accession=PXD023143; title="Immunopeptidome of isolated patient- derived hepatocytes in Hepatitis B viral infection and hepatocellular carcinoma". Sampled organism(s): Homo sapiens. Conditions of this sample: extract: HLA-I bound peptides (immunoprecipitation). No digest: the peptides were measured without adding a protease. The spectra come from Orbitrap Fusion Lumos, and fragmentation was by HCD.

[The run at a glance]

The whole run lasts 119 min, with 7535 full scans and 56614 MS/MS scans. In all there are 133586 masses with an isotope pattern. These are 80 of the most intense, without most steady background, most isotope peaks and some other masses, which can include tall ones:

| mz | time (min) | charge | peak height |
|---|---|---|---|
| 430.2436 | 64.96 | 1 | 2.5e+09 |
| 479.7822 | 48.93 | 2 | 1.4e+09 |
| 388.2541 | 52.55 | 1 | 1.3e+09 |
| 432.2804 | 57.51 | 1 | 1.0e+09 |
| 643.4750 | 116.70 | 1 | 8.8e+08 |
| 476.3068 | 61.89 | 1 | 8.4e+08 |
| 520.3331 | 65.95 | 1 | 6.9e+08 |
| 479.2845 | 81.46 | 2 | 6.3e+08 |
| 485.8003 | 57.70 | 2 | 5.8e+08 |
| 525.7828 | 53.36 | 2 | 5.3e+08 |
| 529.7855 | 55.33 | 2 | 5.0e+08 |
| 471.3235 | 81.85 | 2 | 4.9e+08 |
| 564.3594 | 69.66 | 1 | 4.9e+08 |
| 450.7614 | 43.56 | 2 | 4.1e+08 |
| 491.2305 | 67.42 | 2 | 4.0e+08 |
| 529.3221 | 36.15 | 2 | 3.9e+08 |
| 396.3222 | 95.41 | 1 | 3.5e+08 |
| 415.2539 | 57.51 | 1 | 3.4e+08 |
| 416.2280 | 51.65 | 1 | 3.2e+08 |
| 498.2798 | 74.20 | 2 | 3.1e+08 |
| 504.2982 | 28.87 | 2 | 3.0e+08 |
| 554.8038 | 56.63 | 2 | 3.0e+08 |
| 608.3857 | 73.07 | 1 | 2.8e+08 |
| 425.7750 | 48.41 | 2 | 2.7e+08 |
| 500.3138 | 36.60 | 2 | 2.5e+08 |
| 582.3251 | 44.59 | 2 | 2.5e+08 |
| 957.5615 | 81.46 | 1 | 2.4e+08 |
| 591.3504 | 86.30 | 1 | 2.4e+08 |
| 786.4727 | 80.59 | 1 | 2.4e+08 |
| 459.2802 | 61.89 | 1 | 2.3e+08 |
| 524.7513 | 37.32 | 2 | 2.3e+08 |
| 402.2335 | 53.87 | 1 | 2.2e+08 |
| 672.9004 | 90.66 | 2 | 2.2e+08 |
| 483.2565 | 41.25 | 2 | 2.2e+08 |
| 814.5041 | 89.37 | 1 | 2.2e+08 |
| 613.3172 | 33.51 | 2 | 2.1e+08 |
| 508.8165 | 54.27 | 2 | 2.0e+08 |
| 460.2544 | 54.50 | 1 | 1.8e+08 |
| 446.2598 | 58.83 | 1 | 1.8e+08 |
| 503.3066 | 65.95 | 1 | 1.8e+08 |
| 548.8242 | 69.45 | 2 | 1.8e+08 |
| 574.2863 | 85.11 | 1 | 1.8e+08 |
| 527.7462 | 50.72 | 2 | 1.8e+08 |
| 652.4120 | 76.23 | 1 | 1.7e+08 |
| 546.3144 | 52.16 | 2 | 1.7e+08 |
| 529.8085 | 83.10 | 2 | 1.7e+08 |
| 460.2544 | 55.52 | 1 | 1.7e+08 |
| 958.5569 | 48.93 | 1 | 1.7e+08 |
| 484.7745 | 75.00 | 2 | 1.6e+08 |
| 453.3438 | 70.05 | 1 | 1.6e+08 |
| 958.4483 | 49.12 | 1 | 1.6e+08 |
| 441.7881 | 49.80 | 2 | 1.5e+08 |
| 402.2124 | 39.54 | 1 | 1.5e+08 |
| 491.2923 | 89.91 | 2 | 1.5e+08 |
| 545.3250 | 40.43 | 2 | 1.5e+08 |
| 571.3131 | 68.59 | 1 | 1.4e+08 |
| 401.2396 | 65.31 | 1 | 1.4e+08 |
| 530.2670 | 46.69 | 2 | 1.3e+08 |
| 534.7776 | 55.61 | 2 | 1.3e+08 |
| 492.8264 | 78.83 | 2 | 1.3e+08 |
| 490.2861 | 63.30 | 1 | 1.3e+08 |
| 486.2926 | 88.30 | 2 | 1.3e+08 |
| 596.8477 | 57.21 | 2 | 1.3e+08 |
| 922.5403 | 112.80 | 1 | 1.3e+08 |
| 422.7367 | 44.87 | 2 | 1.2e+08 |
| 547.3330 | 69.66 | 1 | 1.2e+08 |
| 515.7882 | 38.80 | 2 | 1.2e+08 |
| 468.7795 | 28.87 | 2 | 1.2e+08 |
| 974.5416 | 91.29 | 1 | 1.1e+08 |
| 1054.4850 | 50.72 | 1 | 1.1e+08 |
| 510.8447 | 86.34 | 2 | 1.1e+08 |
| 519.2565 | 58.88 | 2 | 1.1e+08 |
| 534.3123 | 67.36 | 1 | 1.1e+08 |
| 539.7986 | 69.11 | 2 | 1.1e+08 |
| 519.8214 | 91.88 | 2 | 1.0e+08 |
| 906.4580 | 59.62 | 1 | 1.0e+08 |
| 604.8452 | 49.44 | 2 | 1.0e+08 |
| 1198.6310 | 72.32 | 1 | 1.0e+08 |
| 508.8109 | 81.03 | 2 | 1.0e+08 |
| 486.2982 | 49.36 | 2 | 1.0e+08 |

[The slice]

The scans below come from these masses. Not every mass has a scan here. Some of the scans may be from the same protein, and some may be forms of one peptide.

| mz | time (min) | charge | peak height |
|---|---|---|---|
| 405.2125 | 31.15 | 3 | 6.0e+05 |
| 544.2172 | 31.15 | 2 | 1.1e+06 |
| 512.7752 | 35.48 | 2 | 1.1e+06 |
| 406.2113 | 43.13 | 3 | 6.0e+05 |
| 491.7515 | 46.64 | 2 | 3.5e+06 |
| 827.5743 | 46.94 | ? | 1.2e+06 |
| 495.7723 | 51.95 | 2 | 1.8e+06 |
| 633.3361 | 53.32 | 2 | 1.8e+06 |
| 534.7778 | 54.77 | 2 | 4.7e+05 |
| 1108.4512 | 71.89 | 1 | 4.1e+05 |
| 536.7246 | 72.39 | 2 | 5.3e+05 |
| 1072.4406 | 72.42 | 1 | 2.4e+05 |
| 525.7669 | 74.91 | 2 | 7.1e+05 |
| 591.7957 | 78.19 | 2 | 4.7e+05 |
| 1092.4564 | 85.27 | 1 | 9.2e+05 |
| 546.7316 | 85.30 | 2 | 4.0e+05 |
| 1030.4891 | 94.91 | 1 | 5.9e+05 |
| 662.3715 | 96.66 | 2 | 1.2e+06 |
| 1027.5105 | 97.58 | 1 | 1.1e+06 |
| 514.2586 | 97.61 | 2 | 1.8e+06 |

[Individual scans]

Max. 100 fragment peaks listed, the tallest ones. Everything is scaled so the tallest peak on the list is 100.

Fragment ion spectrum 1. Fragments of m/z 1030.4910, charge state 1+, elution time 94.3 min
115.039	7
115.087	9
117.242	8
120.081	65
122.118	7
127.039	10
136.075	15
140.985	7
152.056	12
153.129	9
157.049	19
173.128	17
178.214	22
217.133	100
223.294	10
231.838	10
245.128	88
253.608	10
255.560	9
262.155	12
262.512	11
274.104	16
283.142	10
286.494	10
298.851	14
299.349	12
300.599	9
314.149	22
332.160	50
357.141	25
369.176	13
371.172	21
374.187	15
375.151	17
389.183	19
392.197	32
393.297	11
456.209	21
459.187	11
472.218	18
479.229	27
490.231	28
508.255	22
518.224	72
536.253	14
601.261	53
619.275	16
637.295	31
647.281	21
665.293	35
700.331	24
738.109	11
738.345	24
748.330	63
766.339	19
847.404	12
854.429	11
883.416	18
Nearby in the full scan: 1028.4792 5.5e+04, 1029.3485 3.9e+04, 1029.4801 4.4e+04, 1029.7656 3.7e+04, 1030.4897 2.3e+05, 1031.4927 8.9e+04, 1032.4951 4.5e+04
Assigned peaks:
a2 217.133
b2 245.128
internal-PFSGE 518.224
immonium F 120.081
b7-H2O 748.330
internal-PFS 332.160
b6 665.293
b3 392.197
a6 637.295
b4 479.229
a7 738.345
internal-PFS-H2O 314.149
a5 508.255
b6-H2O 647.281
b7 766.339
internal-PFSG 389.183
y8 883.416
internal-SGET 375.151
internal-PFSGET 619.275
internal-SGE 274.104
b5 536.253
b8-H2O 847.404
Likeliest peptide: FPFSGETVF - 0.99
Source protein: Coagulation factor VIII (F8, P00451)

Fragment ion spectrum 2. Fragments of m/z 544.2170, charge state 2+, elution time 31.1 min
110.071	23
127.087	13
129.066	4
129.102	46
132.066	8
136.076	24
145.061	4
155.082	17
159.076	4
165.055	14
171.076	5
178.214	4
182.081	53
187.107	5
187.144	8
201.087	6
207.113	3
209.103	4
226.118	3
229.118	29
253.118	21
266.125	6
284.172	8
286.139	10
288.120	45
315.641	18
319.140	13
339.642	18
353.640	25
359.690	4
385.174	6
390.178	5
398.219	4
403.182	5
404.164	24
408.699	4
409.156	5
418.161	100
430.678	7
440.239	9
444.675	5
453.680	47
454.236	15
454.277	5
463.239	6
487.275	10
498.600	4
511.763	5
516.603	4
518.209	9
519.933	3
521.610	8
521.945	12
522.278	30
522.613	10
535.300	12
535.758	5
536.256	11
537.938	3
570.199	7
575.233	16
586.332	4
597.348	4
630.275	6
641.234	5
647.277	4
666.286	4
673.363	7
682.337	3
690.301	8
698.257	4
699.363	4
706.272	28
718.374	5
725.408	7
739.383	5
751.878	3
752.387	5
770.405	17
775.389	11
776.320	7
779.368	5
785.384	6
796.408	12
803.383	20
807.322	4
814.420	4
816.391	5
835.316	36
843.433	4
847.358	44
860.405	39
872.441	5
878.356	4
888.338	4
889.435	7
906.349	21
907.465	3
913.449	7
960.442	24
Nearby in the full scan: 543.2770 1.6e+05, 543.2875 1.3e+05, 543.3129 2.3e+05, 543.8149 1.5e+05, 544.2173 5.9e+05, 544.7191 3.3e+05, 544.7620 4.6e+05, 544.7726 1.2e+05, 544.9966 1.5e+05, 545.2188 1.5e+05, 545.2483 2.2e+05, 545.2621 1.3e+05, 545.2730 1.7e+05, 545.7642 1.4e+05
Assigned peaks:
b7++ 418.161
y1 182.081
b8++ 453.680
b5++ 288.120
b7 835.316
b6 706.272
b6++ 353.640
immonium Y 136.076
immonium H 110.071
b8 906.349
y2 253.118
b5 575.233
b4 518.209
b2 266.125
b3-H2O 385.174
b3 403.182
b7-H2O++ 409.156
b8-H2O++ 444.675
a8 878.356
b8-H2O 888.338
a7 807.322
Likeliest peptide: HQHDGMEAY - 0.99
Source protein: Coagulation factor VIII (F8, P00451)
Probable second peptide in the scan: KLAEQEAHY/2 at m/z 544.77, with y2 319.140, y3 390.178, y5 647.277, b6 699.363, b7 770.405, y6 776.320, y7 847.358, b8 907.465, y8 960.442

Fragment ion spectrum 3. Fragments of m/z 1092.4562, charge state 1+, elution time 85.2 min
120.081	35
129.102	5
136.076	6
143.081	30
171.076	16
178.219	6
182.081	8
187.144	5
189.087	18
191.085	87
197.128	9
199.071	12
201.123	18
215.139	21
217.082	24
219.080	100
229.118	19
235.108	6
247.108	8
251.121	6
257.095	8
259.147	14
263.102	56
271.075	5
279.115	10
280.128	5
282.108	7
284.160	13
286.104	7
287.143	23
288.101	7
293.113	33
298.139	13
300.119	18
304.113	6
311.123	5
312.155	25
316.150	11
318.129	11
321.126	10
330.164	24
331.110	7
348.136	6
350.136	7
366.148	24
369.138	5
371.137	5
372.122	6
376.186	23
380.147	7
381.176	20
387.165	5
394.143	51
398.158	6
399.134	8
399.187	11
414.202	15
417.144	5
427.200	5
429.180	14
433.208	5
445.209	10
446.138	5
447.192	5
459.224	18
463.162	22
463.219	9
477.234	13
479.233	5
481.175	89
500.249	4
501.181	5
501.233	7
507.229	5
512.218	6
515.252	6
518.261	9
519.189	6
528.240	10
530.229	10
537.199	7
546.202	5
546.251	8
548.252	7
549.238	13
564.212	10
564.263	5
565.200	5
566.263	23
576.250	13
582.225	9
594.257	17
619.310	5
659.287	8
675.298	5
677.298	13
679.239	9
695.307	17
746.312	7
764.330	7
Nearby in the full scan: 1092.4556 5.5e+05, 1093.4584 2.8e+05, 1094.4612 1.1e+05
Assigned peaks:
b2 219.080
b4 481.175
a2 191.085
internal-MFD 394.143
immonium F 120.081
y2-H2O 293.113
internal-DLT-H2O 312.155
internal-DLT 330.164
b3 366.148
a5 566.263
internal-FDL 376.186
b4-H2O 463.162
internal-TSE-H2O 300.119
b5 594.257
b6 695.307
b6-H2O 677.298
b5-H2O 576.250
internal-FDLT 477.234
internal-TSE 318.129
y1 182.081
y3-H2O 380.147
b7-H2O 764.330
immonium Y 136.076
y3 398.158
y2 311.123
internal-MFDL 507.229
Likeliest peptide: SMFDLTSEY - 0.99
Source protein: Dedicator of cytokinesis protein 8 (DOCK8, Q8NF50)

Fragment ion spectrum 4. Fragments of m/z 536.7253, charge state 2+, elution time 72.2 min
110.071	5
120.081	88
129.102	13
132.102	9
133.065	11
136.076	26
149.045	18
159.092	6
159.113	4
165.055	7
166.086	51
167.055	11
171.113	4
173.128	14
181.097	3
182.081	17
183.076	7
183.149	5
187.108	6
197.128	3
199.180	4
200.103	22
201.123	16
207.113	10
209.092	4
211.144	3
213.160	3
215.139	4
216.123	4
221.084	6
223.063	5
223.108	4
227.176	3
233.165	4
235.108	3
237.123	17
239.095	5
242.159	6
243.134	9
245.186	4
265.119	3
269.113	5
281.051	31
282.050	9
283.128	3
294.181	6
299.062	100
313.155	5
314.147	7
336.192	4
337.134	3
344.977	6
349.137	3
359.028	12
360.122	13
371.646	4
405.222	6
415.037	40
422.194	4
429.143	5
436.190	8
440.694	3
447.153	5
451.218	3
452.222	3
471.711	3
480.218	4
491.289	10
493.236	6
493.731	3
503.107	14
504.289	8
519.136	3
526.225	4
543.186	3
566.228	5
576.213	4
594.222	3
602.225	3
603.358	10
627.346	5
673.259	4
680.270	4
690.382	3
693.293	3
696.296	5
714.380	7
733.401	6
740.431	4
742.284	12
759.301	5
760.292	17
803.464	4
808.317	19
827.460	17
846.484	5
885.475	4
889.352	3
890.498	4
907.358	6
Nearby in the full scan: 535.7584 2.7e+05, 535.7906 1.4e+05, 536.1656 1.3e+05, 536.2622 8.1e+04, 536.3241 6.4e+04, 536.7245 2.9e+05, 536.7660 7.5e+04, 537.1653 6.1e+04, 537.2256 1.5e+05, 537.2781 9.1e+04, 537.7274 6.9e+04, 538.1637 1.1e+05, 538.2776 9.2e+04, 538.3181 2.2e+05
Assigned peaks:
immonium F 120.081
y1 166.086
b2 200.103
b7 760.292
internal-PDM(ox) 360.122
b7-H2O 742.284
b2-NH3 183.076
b3 314.147
b8 907.358
y6 759.301
internal-PDM(ox)S 447.153
b7-CH4SO 696.296
y2 313.155
b5 526.225
b6 673.259
internal-PDM(ox)SF 594.222
b8-H2O 889.352
Likeliest peptide: AQNPDM(ox)SFF - 0.99
Source protein: Coagulation factor VIII (F8, P00451)

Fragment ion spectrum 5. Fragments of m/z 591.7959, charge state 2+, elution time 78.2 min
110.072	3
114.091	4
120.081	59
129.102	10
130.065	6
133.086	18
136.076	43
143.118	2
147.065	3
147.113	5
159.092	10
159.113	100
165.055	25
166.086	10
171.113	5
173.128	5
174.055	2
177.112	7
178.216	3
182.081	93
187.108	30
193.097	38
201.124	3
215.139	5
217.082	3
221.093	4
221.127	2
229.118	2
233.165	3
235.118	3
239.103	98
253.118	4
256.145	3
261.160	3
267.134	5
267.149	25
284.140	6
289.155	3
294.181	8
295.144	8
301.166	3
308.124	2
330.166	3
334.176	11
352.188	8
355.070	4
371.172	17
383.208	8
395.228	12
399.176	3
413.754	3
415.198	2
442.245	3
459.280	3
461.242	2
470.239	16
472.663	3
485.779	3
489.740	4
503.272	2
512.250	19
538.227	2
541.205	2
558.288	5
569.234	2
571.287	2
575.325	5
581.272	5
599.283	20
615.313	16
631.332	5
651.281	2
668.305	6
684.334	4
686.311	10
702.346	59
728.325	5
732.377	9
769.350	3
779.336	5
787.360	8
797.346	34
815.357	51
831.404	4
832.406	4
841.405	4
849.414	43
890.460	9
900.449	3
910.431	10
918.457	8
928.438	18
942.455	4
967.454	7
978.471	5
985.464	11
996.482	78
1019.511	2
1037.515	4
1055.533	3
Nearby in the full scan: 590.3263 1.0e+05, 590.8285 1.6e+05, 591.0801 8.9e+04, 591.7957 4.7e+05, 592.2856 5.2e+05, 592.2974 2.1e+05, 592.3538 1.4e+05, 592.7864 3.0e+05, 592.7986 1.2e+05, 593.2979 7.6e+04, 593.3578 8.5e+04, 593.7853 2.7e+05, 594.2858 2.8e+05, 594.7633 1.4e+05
Assigned peaks:
a2 159.113
y8 996.482
y6 702.346
immonium F 120.081
immonium Y 136.076
y7 849.414
b2 187.108
y5 615.313
y3 395.228
b3 334.176
y1-H2O 129.102
y2 294.181
y1 147.113
y8-H2O 978.471
y4 558.288
y7-H2O isotope 832.406
y7-H2O 831.404
y8-H2O++ 489.740
y6-H2O 684.334
internal-SGY 308.124
Likeliest peptide: SVFFSGYTFK - 0.99
Source protein: Coagulation factor VIII (F8, P00451)

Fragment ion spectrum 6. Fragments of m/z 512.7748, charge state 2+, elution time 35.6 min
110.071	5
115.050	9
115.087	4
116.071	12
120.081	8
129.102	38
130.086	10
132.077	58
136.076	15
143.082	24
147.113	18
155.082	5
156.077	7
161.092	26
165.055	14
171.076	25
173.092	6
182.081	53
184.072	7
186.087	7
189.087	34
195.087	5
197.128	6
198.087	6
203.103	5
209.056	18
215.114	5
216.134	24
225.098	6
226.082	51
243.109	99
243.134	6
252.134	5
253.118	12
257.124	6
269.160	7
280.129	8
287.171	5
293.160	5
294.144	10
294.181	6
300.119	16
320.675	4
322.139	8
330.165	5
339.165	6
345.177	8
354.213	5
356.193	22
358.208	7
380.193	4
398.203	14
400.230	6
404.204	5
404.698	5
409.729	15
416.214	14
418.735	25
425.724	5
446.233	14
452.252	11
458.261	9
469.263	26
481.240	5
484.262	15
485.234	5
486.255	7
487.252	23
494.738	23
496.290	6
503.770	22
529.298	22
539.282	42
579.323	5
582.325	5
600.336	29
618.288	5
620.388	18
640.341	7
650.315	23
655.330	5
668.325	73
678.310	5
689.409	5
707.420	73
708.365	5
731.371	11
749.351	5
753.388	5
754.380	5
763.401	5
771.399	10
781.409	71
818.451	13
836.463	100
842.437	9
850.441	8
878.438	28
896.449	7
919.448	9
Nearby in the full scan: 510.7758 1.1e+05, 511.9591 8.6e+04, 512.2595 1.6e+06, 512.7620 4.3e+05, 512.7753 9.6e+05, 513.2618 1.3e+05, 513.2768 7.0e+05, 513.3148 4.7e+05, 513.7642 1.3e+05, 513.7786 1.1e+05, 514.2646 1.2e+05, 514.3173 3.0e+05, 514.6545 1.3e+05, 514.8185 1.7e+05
Assigned peaks:
y7 836.463
y6 707.420
y1-H2O 129.102
b2 189.087
b8 878.438
a2 161.092
y8++ 469.263
b2-H2O 171.076
y7++ 418.735
p-H2O++ 503.770
y1 147.113
y5 620.388
b3-H2O 300.119
y7-H2O++ 409.729
y7-H2O 818.451
b7 731.371
y1-NH3 130.086
a8 850.441
immonium F 120.081
y2 294.181
y6++ 354.213
y6-H2O 689.409
b6 618.288
Likeliest peptide: STESGRLFK - 0.99
Source protein: Coagulation factor VIII (F8, P00451)
Probable second peptide in the scan: NQIESKAAY/2 at m/z 512.26, with y1 182.081, b2 243.109, y2 253.118, b3 356.193, y4 452.252, b4 485.234, y5 539.282, y6 668.325, b7 771.399, y7 781.409, b8 842.437

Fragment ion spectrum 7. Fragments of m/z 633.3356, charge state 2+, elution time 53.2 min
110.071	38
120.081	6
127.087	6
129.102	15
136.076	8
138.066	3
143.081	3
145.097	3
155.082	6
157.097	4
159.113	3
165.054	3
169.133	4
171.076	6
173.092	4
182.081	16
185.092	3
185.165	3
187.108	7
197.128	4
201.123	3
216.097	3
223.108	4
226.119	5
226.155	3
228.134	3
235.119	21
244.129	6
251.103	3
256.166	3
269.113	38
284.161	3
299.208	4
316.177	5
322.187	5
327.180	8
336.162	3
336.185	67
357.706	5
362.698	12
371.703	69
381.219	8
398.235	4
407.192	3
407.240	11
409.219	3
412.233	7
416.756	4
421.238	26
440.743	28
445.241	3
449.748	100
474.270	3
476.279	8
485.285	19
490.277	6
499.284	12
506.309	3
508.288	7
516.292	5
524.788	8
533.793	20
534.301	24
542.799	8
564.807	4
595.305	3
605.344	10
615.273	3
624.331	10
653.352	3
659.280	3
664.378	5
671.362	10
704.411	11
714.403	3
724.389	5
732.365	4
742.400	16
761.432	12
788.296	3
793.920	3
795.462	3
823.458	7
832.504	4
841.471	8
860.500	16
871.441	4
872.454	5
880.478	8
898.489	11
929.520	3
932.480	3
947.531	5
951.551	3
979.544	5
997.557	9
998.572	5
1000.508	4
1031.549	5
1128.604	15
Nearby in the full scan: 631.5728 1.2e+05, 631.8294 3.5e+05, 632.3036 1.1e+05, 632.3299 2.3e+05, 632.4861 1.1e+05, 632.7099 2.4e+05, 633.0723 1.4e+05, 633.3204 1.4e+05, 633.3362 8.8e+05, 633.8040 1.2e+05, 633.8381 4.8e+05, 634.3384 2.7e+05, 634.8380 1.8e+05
Assigned peaks:
b9++ 449.748
b7++ 371.703
b6++ 336.185
immonium H 110.071
y2 269.113
b9-H2O++ 440.743
b8++ 421.238
b5 534.301
b2 235.119
b11-H2O++ 533.793
b7 742.400
y1 182.081
internal-VG-CO 129.102
y11 1128.604
b10++ 499.284
b7-H2O++ 362.698
b9 898.489
p-H2O++ 624.331
internal-PVSLHA 605.344
b6 671.362
b10 997.557
b6-H2O++ 327.180
b11++ 542.799
b9-H2O 880.478
immonium Y 136.076
b8 841.471
b8-H2O 823.458
internal-VS 187.108
b8-H2O++ 412.233
internal-GVS 244.129
b10-H2O++ 490.277
internal-LHA 322.187
internal-GVS-H2O 226.119
b7-H2O 724.389
b10-H2O 979.544
b3-H2O 316.177
y10 1031.549
b5-H2O 516.292
y11++ 564.807
internal-VG 157.097
internal-PV 197.128
y7 732.365
internal-PV-CO 169.133
y2-H2O 251.103
b6-H2O 653.352
internal-PVS 284.161
a5 506.309
y9 932.480
a7 714.403
internal-VGV 256.166
internal-VS-CO 159.113
internal-AVG 228.134
y4-H2O 407.192
y6 595.305
internal-SLHA 409.219
internal-SL 201.123
Likeliest peptide: HPVSLHAVGVSY - 0.99
Source protein: Coagulation factor VIII (F8, P00451)

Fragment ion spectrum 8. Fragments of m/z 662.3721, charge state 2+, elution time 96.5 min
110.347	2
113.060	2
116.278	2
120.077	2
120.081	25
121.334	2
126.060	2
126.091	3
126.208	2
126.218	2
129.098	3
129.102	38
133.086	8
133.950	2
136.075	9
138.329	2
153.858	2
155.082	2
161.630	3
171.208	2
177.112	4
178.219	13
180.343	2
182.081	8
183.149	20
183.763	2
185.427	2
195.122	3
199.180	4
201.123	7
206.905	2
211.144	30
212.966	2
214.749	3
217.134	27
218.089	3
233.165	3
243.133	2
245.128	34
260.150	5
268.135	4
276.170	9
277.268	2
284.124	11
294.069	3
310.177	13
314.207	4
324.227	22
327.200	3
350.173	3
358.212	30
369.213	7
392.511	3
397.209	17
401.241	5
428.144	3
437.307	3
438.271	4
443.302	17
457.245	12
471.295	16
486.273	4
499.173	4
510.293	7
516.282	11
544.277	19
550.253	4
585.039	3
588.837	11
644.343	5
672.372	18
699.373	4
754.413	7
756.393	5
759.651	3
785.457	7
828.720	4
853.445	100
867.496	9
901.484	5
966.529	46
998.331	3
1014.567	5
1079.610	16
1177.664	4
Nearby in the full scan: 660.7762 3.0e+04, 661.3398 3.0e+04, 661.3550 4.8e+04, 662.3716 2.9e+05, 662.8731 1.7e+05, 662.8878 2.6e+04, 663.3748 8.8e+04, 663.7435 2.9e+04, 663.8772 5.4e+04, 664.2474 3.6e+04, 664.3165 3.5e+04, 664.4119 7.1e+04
Assigned peaks:
y7 853.445
y8 966.529
b2 245.128
internal-PI 211.144
b3 358.212
a2 217.134
immonium F 120.081
internal-PIL 324.227
internal-PI-CO 183.149
internal-PGEIF 544.277
internal-PGEIFK 672.372
a4 443.302
internal-LPGE 397.209
y9 1079.610
b4 471.295
y2 310.177
y3 457.245
y10++ 588.837
internal-PGE 284.124
b8 867.496
immonium Y 136.075
internal-FK 276.170
y1 182.081
b7 754.413
b9 1014.567
y6 756.393
y5 699.373
internal-EI 243.133
internal-PG 155.082
Likeliest peptide: FPILPGEIFKY - 0.99
Source protein: Coagulation factor VIII (F8, P00451)

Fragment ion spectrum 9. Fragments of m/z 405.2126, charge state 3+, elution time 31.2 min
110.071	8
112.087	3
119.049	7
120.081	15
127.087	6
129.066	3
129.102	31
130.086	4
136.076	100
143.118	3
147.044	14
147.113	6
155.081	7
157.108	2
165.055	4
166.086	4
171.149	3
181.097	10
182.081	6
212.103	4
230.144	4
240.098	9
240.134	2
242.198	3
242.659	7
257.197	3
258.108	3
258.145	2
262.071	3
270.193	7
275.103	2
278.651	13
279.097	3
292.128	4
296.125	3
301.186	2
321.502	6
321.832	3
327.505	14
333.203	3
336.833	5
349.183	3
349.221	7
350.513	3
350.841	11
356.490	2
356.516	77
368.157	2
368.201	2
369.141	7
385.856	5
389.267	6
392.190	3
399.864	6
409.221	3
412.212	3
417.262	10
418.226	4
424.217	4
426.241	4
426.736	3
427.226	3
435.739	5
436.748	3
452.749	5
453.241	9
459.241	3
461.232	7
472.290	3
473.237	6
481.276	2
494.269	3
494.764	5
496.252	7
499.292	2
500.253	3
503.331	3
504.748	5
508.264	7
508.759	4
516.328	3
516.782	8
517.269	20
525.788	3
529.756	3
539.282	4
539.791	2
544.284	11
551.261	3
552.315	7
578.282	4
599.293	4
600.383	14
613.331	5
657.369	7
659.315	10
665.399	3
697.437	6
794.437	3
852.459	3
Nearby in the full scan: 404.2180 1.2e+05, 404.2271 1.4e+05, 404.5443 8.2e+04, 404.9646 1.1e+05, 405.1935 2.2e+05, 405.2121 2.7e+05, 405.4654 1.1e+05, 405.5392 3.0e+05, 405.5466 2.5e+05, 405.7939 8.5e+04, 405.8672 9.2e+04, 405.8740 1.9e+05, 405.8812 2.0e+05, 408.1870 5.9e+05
Assigned peaks:
immonium Y 136.076
y8-NH3++ 517.269
y7-NH3++ 453.241
b8++ 516.782
y4 552.315
b8-NH3++ 508.264
y1 182.081
y7-H2O++ 452.749
y3 424.217
b2 292.128
y2 296.125
y5 665.399
y8++ 525.788
y2-NH3 279.097
y5++ 333.203
y6 794.437
a3 392.190
b2-NH3 275.103
internal-QELK 499.292
Likeliest peptide: YQQELKKNY - 0.99
Source protein: Dedicator of cytokinesis protein 8 (DOCK8, Q8NF50)

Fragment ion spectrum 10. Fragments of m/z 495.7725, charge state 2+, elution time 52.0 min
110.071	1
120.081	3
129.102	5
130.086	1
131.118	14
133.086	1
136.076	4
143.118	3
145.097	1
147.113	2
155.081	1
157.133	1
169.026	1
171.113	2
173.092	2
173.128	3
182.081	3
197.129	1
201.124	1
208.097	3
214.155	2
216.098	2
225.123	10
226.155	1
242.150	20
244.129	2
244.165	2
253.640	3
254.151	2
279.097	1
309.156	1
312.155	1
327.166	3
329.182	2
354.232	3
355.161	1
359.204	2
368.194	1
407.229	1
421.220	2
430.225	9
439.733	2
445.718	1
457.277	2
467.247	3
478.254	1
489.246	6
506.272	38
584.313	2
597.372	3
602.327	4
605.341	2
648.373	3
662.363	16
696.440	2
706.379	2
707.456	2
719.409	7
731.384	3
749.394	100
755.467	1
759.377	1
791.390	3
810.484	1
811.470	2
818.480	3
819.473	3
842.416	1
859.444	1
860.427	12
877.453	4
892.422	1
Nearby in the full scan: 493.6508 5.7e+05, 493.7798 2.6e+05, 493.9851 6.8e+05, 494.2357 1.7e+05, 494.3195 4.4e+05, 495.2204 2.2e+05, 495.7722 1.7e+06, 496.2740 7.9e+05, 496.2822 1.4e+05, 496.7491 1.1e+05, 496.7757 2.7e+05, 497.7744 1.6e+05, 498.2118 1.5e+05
Assigned peaks:
y7 749.394
y4 506.272
b2 242.150
y6 662.363
y8-NH3 860.427
b2-NH3 225.123
y8-H2O++ 430.225
y4-NH3 489.246
y8 877.453
immonium F 120.081
y7-H2O 731.384
y4++ 253.640
y5 605.341
b3 329.182
a2 214.155
internal-SGV 244.129
internal-GVP 254.151
internal-QS 216.098
y8-H2O 859.444
b3-NH3 312.155
internal-VP 197.129
b4-H2O 368.194
Likeliest peptide: LQSGVPSRF - 0.99
Source protein: Immunoglobulin kappa variable 1D-8 (IGKV1D-8, A0A087WSZ0) (or a close relative)

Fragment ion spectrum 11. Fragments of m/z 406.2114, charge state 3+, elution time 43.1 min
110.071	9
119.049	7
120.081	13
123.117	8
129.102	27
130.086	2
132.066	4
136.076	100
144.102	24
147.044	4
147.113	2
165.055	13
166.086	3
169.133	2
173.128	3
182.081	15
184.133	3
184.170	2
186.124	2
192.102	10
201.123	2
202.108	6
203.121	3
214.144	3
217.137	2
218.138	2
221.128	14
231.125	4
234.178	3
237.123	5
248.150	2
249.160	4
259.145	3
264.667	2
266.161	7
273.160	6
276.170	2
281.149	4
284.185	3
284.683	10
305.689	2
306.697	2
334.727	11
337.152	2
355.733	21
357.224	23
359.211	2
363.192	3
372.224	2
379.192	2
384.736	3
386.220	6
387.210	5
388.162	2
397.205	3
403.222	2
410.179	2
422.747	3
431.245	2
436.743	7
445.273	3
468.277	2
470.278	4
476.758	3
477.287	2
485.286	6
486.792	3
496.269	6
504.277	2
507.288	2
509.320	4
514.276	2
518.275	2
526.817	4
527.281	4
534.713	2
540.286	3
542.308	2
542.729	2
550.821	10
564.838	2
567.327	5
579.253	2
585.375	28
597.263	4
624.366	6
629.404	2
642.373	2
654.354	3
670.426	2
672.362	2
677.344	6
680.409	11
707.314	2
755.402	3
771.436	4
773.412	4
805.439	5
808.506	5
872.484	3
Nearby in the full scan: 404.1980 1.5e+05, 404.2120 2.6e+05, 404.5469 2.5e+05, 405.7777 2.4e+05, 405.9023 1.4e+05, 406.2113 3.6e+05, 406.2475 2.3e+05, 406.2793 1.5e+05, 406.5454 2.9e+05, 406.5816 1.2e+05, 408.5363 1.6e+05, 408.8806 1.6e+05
Assigned peaks:
immonium Y 136.076
y1 182.081
immonium F 120.081
immonium H 110.071
internal-HKMV 496.269
b5 677.344
a2 237.123
b6 805.439
y8++ 527.281
y2 281.149
b4 540.286
internal-HKM 397.205
y7++ 476.758
b6++ 403.222
internal-TFKH 514.276
b8++ 518.275
internal-KMV 359.211
Likeliest peptide: YTFKHKMVY - 0.99
Source protein: Coagulation factor VIII (F8, P00451)

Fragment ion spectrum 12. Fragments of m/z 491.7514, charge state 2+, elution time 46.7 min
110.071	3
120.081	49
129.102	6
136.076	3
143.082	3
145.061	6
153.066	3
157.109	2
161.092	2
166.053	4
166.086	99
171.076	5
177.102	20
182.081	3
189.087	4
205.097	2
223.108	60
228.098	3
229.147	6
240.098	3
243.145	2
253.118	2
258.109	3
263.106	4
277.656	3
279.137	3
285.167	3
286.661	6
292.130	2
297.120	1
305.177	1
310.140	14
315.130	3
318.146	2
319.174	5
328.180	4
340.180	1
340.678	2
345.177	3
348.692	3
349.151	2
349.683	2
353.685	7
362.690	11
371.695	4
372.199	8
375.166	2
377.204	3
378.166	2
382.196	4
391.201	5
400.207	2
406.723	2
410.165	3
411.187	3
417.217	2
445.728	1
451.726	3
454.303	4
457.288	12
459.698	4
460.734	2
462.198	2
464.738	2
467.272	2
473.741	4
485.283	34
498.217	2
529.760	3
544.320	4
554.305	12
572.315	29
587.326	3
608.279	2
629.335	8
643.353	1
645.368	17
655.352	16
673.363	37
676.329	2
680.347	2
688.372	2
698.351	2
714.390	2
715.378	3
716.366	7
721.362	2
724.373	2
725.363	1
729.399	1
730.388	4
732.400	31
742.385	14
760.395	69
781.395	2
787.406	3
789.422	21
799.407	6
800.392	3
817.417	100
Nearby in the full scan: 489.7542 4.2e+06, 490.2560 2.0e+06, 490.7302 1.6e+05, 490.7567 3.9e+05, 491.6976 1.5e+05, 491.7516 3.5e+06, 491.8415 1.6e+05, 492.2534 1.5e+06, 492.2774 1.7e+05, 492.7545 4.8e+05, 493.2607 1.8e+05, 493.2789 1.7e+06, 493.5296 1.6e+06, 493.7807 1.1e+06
Assigned peaks:
b8 817.417
y1 166.086
b7 760.395
y2 223.108
immonium F 120.081
b6 673.363
b4 485.283
a7 732.400
b5 572.315
a8 789.422
a6 645.368
b6-H2O 655.352
b7-H2O 742.385
y3 310.140
b5-H2O 554.305
a4 457.288
b3 372.199
b8-H2O 799.407
b5++ 286.661
internal-SG 145.061
internal-ST-H2O 171.076
b7-H2O++ 371.695
a5 544.320
b6-H2O++ 328.180
internal-ST 189.087
b2 285.167
b8-NH3 800.392
y4 411.187
b5-H2O++ 277.656
y3-H2O 292.130
internal-ST-CO 161.092
y2-H2O 205.097
y5 498.217
b4++ 243.145
b8-H2O++ 400.207
b4-H2O 467.272
Likeliest peptide: RQSISTSGF - 0.99
Source protein: Dedicator of cytokinesis protein 8 (DOCK8, Q8NF50)

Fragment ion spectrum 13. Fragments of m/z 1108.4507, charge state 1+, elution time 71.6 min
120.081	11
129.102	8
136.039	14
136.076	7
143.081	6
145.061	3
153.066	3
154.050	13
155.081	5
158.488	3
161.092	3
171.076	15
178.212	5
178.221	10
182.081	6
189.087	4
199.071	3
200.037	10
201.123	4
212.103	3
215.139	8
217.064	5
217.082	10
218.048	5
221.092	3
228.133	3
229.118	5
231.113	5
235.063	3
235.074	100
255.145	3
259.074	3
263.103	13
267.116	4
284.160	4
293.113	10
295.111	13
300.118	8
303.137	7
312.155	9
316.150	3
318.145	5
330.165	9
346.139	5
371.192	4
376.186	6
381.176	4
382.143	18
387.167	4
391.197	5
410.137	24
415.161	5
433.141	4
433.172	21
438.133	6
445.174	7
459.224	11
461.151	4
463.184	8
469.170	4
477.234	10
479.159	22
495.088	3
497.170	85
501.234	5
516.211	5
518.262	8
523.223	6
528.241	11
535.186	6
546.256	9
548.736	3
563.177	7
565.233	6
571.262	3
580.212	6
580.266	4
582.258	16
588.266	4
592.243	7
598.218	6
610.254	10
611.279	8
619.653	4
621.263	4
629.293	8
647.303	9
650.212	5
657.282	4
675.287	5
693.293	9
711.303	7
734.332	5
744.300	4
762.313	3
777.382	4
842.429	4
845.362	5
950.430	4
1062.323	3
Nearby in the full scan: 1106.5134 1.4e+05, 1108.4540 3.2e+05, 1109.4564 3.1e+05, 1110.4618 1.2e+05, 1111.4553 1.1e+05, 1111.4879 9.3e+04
Against scan 3, this peptide measures about 15.99 Da heavier. Shared peaks include scan 3's y1. Moved by the same mass: scan 3's b2 to 235.074, b3 to 382.143, b4 to 497.170, b5 to 610.254, b6 to 711.303.
Assigned peaks:
b2 235.074
b4 497.170
internal-M(ox)FD 410.137
b4-H2O 479.159
b4-CH4SO 433.172
b3 382.143
a5 582.258
b2-CH4SO 171.076
immonium F 120.081
b5 610.254
y2-H2O 293.113
internal-FDLT 477.234
internal-DLT 330.165
b6-CH4SO 647.303
b5-CH4SO 546.256
internal-DLT-H2O 312.155
b6-H2O 693.293
b6 711.303
immonium Y 136.076
b5-H2O 592.243
internal-FDL 376.186
internal-M(ox)FDL 523.223
y1 182.081
b3-CH4SO 318.145
b7-CH4SO 734.332
Likeliest peptide: SM(ox)FDLTSEY - 0.99
Source protein: Dedicator of cytokinesis protein 8 (DOCK8, Q8NF50)

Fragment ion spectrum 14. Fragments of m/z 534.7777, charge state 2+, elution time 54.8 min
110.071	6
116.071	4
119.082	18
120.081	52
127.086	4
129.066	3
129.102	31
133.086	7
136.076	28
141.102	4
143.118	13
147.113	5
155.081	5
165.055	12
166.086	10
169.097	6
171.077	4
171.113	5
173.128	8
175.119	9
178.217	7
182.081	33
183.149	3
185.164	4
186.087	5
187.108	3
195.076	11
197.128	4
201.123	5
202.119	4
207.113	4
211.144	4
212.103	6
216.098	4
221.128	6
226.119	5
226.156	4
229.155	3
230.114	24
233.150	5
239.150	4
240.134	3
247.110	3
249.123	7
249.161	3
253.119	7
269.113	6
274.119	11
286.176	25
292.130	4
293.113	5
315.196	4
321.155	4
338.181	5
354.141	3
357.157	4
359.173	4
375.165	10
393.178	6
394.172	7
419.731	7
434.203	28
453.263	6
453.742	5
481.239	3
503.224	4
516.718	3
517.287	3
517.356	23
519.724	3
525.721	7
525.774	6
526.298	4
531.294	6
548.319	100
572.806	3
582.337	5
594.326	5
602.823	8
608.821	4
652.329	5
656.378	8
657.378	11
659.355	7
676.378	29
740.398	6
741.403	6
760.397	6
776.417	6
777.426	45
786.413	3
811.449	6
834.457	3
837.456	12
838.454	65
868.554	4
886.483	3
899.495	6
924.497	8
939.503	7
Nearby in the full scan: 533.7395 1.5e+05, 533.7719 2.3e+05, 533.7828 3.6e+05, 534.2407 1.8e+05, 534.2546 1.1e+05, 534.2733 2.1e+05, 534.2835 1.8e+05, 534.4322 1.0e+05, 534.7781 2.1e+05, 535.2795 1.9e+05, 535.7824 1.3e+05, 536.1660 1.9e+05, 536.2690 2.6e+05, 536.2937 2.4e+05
Assigned peaks:
y4 548.319
immonium F 120.081
y6 777.426
y5 676.378
immonium Y 136.076
b3-H2O 274.119
b4-H2O 375.165
y1 175.119
y7 924.497
y5-NH3 659.355
y4-NH3 531.294
b4 393.178
y6-NH3 760.397
p-H2O++ 525.774
y7-H2O++ 453.742
y2 338.181
b3 292.130
b5-H2O 503.224
y2-NH3 321.155
Likeliest peptide: GSFTQPLYR - 0.99
Source protein: Coagulation factor VIII (F8, P00451)

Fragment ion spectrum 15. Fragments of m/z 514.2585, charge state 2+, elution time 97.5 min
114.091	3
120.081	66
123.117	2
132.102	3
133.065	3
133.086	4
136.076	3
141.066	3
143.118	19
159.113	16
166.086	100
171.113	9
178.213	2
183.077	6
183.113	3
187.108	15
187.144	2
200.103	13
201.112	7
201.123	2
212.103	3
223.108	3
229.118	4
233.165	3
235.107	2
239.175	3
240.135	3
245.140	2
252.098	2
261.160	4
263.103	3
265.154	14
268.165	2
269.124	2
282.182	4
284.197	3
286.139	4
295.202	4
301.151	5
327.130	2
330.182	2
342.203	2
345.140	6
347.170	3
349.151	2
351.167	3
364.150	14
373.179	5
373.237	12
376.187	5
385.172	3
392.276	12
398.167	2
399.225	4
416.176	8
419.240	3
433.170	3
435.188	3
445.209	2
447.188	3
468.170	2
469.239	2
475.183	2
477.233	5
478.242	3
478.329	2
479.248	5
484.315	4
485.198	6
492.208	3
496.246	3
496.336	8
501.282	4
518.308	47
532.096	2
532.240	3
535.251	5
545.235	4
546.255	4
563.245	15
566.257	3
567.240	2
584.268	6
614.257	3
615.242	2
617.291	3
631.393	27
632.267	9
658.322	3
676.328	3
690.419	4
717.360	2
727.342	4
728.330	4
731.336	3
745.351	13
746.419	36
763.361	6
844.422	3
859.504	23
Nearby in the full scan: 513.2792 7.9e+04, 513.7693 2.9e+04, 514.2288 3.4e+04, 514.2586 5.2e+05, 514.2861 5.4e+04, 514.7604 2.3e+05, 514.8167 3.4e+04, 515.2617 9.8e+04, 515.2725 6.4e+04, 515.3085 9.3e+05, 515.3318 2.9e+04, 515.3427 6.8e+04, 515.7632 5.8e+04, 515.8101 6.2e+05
Assigned peaks:
y1 166.086
immonium F 120.081
b5 563.245
y2 265.154
internal-TDF 364.150
b2 200.103
b7-H2O 745.351
b4 416.176
internal-QTD 345.140
b7 763.361
b2-NH3 183.077
internal-DFL 376.187
internal-TDFL 477.233
a5 535.251
b3 301.151
b5-H2O 545.235
internal-QTDF 492.208
b6-H2O 658.322
b6 676.328
b8-H2O 844.422
internal-QTD-H2O 327.130
b4-H2O 398.167
Likeliest peptide: AQTDFLSVF - 0.99
Source protein: Coagulation factor VIII (F8, P00451)

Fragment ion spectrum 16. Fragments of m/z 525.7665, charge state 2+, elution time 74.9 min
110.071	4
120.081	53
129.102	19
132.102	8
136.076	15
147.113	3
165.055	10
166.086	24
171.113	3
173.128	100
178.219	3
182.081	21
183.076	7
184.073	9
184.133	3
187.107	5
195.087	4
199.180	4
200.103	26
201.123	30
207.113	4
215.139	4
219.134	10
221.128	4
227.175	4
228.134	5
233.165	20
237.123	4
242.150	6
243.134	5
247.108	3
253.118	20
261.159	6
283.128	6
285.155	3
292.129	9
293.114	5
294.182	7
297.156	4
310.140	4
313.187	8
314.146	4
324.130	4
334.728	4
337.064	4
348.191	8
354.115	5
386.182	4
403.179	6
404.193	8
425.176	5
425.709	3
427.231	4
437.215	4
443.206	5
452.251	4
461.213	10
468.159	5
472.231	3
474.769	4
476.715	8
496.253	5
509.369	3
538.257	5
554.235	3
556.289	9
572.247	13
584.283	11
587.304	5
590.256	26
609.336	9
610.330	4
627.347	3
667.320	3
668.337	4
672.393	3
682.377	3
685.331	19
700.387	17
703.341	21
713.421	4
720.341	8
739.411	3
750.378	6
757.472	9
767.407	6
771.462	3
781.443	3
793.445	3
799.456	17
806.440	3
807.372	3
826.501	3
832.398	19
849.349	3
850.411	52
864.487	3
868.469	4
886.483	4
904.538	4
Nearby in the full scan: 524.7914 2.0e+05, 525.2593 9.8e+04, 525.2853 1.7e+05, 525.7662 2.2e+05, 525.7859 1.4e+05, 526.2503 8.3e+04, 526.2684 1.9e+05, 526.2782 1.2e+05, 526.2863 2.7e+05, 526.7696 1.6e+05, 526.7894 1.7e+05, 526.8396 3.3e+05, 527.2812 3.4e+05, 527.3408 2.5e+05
Assigned peaks:
a2 173.128
immonium F 120.081
y7 850.411
b2 201.123
y5 590.256
y1 166.086
y6 703.341
internal-IF-CO 233.165
y7-H2O 832.398
y6-H2O 685.331
y5-H2O 572.247
y4 461.213
b3 348.191
y3 404.193
internal-IF 261.159
internal-EGHT 425.176
internal-LE 243.134
y4-H2O 443.206
internal-GH 195.087
y3-H2O 386.182
internal-EGH 324.130
internal-LEGH 437.215
internal-LE-CO 215.139
immonium H 110.071
y7++ 425.709
Likeliest peptide: SIFLEGHTF - 0.99
Source protein: Coagulation factor VIII (F8, P00451)

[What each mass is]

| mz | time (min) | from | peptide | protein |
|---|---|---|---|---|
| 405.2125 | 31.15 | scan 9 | YQQELKKNY | DOCK8 |
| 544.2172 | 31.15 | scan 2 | HQHDGMEAY | F8 |
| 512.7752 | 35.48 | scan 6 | STESGRLFK | F8 |
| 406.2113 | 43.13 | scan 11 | YTFKHKMVY | F8 |
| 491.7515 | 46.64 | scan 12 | RQSISTSGF | DOCK8 |
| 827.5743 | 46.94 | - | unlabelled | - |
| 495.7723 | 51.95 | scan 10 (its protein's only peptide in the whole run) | LQSGVPSRF | IGKV1D-8 (or a close relative) (rests on one peptide) |
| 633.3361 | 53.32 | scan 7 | HPVSLHAVGVSY | F8 |
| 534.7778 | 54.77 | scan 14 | GSFTQPLYR | F8 |
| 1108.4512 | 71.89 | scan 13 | SM(ox)FDLTSEY | DOCK8 |
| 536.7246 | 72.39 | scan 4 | AQNPDM(ox)SFF | F8 |
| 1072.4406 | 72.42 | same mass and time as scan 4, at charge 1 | AQNPDM(ox)SFF | F8 |
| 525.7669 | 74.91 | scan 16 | SIFLEGHTF | F8 |
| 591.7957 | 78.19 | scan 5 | SVFFSGYTFK | F8 |
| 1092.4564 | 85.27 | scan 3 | SMFDLTSEY | DOCK8 |
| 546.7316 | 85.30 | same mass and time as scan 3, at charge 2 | SMFDLTSEY | DOCK8 |
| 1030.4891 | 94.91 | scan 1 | FPFSGETVF | F8 |
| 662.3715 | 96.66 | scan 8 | FPILPGEIFKY | F8 |
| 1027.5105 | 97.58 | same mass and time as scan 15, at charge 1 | AQTDFLSVF | F8 |
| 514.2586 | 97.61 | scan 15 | AQTDFLSVF | F8 |

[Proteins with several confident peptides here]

- Scans 1, 2, 4, 5, 6, 7, 8, 11, 14, 15 and 16: 11 peptides of Coagulation factor VIII (F8, P00451). These scans cover residues 113-124, 287-295, 334-342, 520-530, 663-683, 690-698, 985-993, 1108-1116 and 1760-1768 of its 2351 residues.
- Scans 3, 9, 12 and 13: 3 peptides of Dedicator of cytokinesis protein 8 (DOCK8, Q8NF50). These scans cover residues 39-47, 1145-1153 and 2042-2050 of its 2099 residues.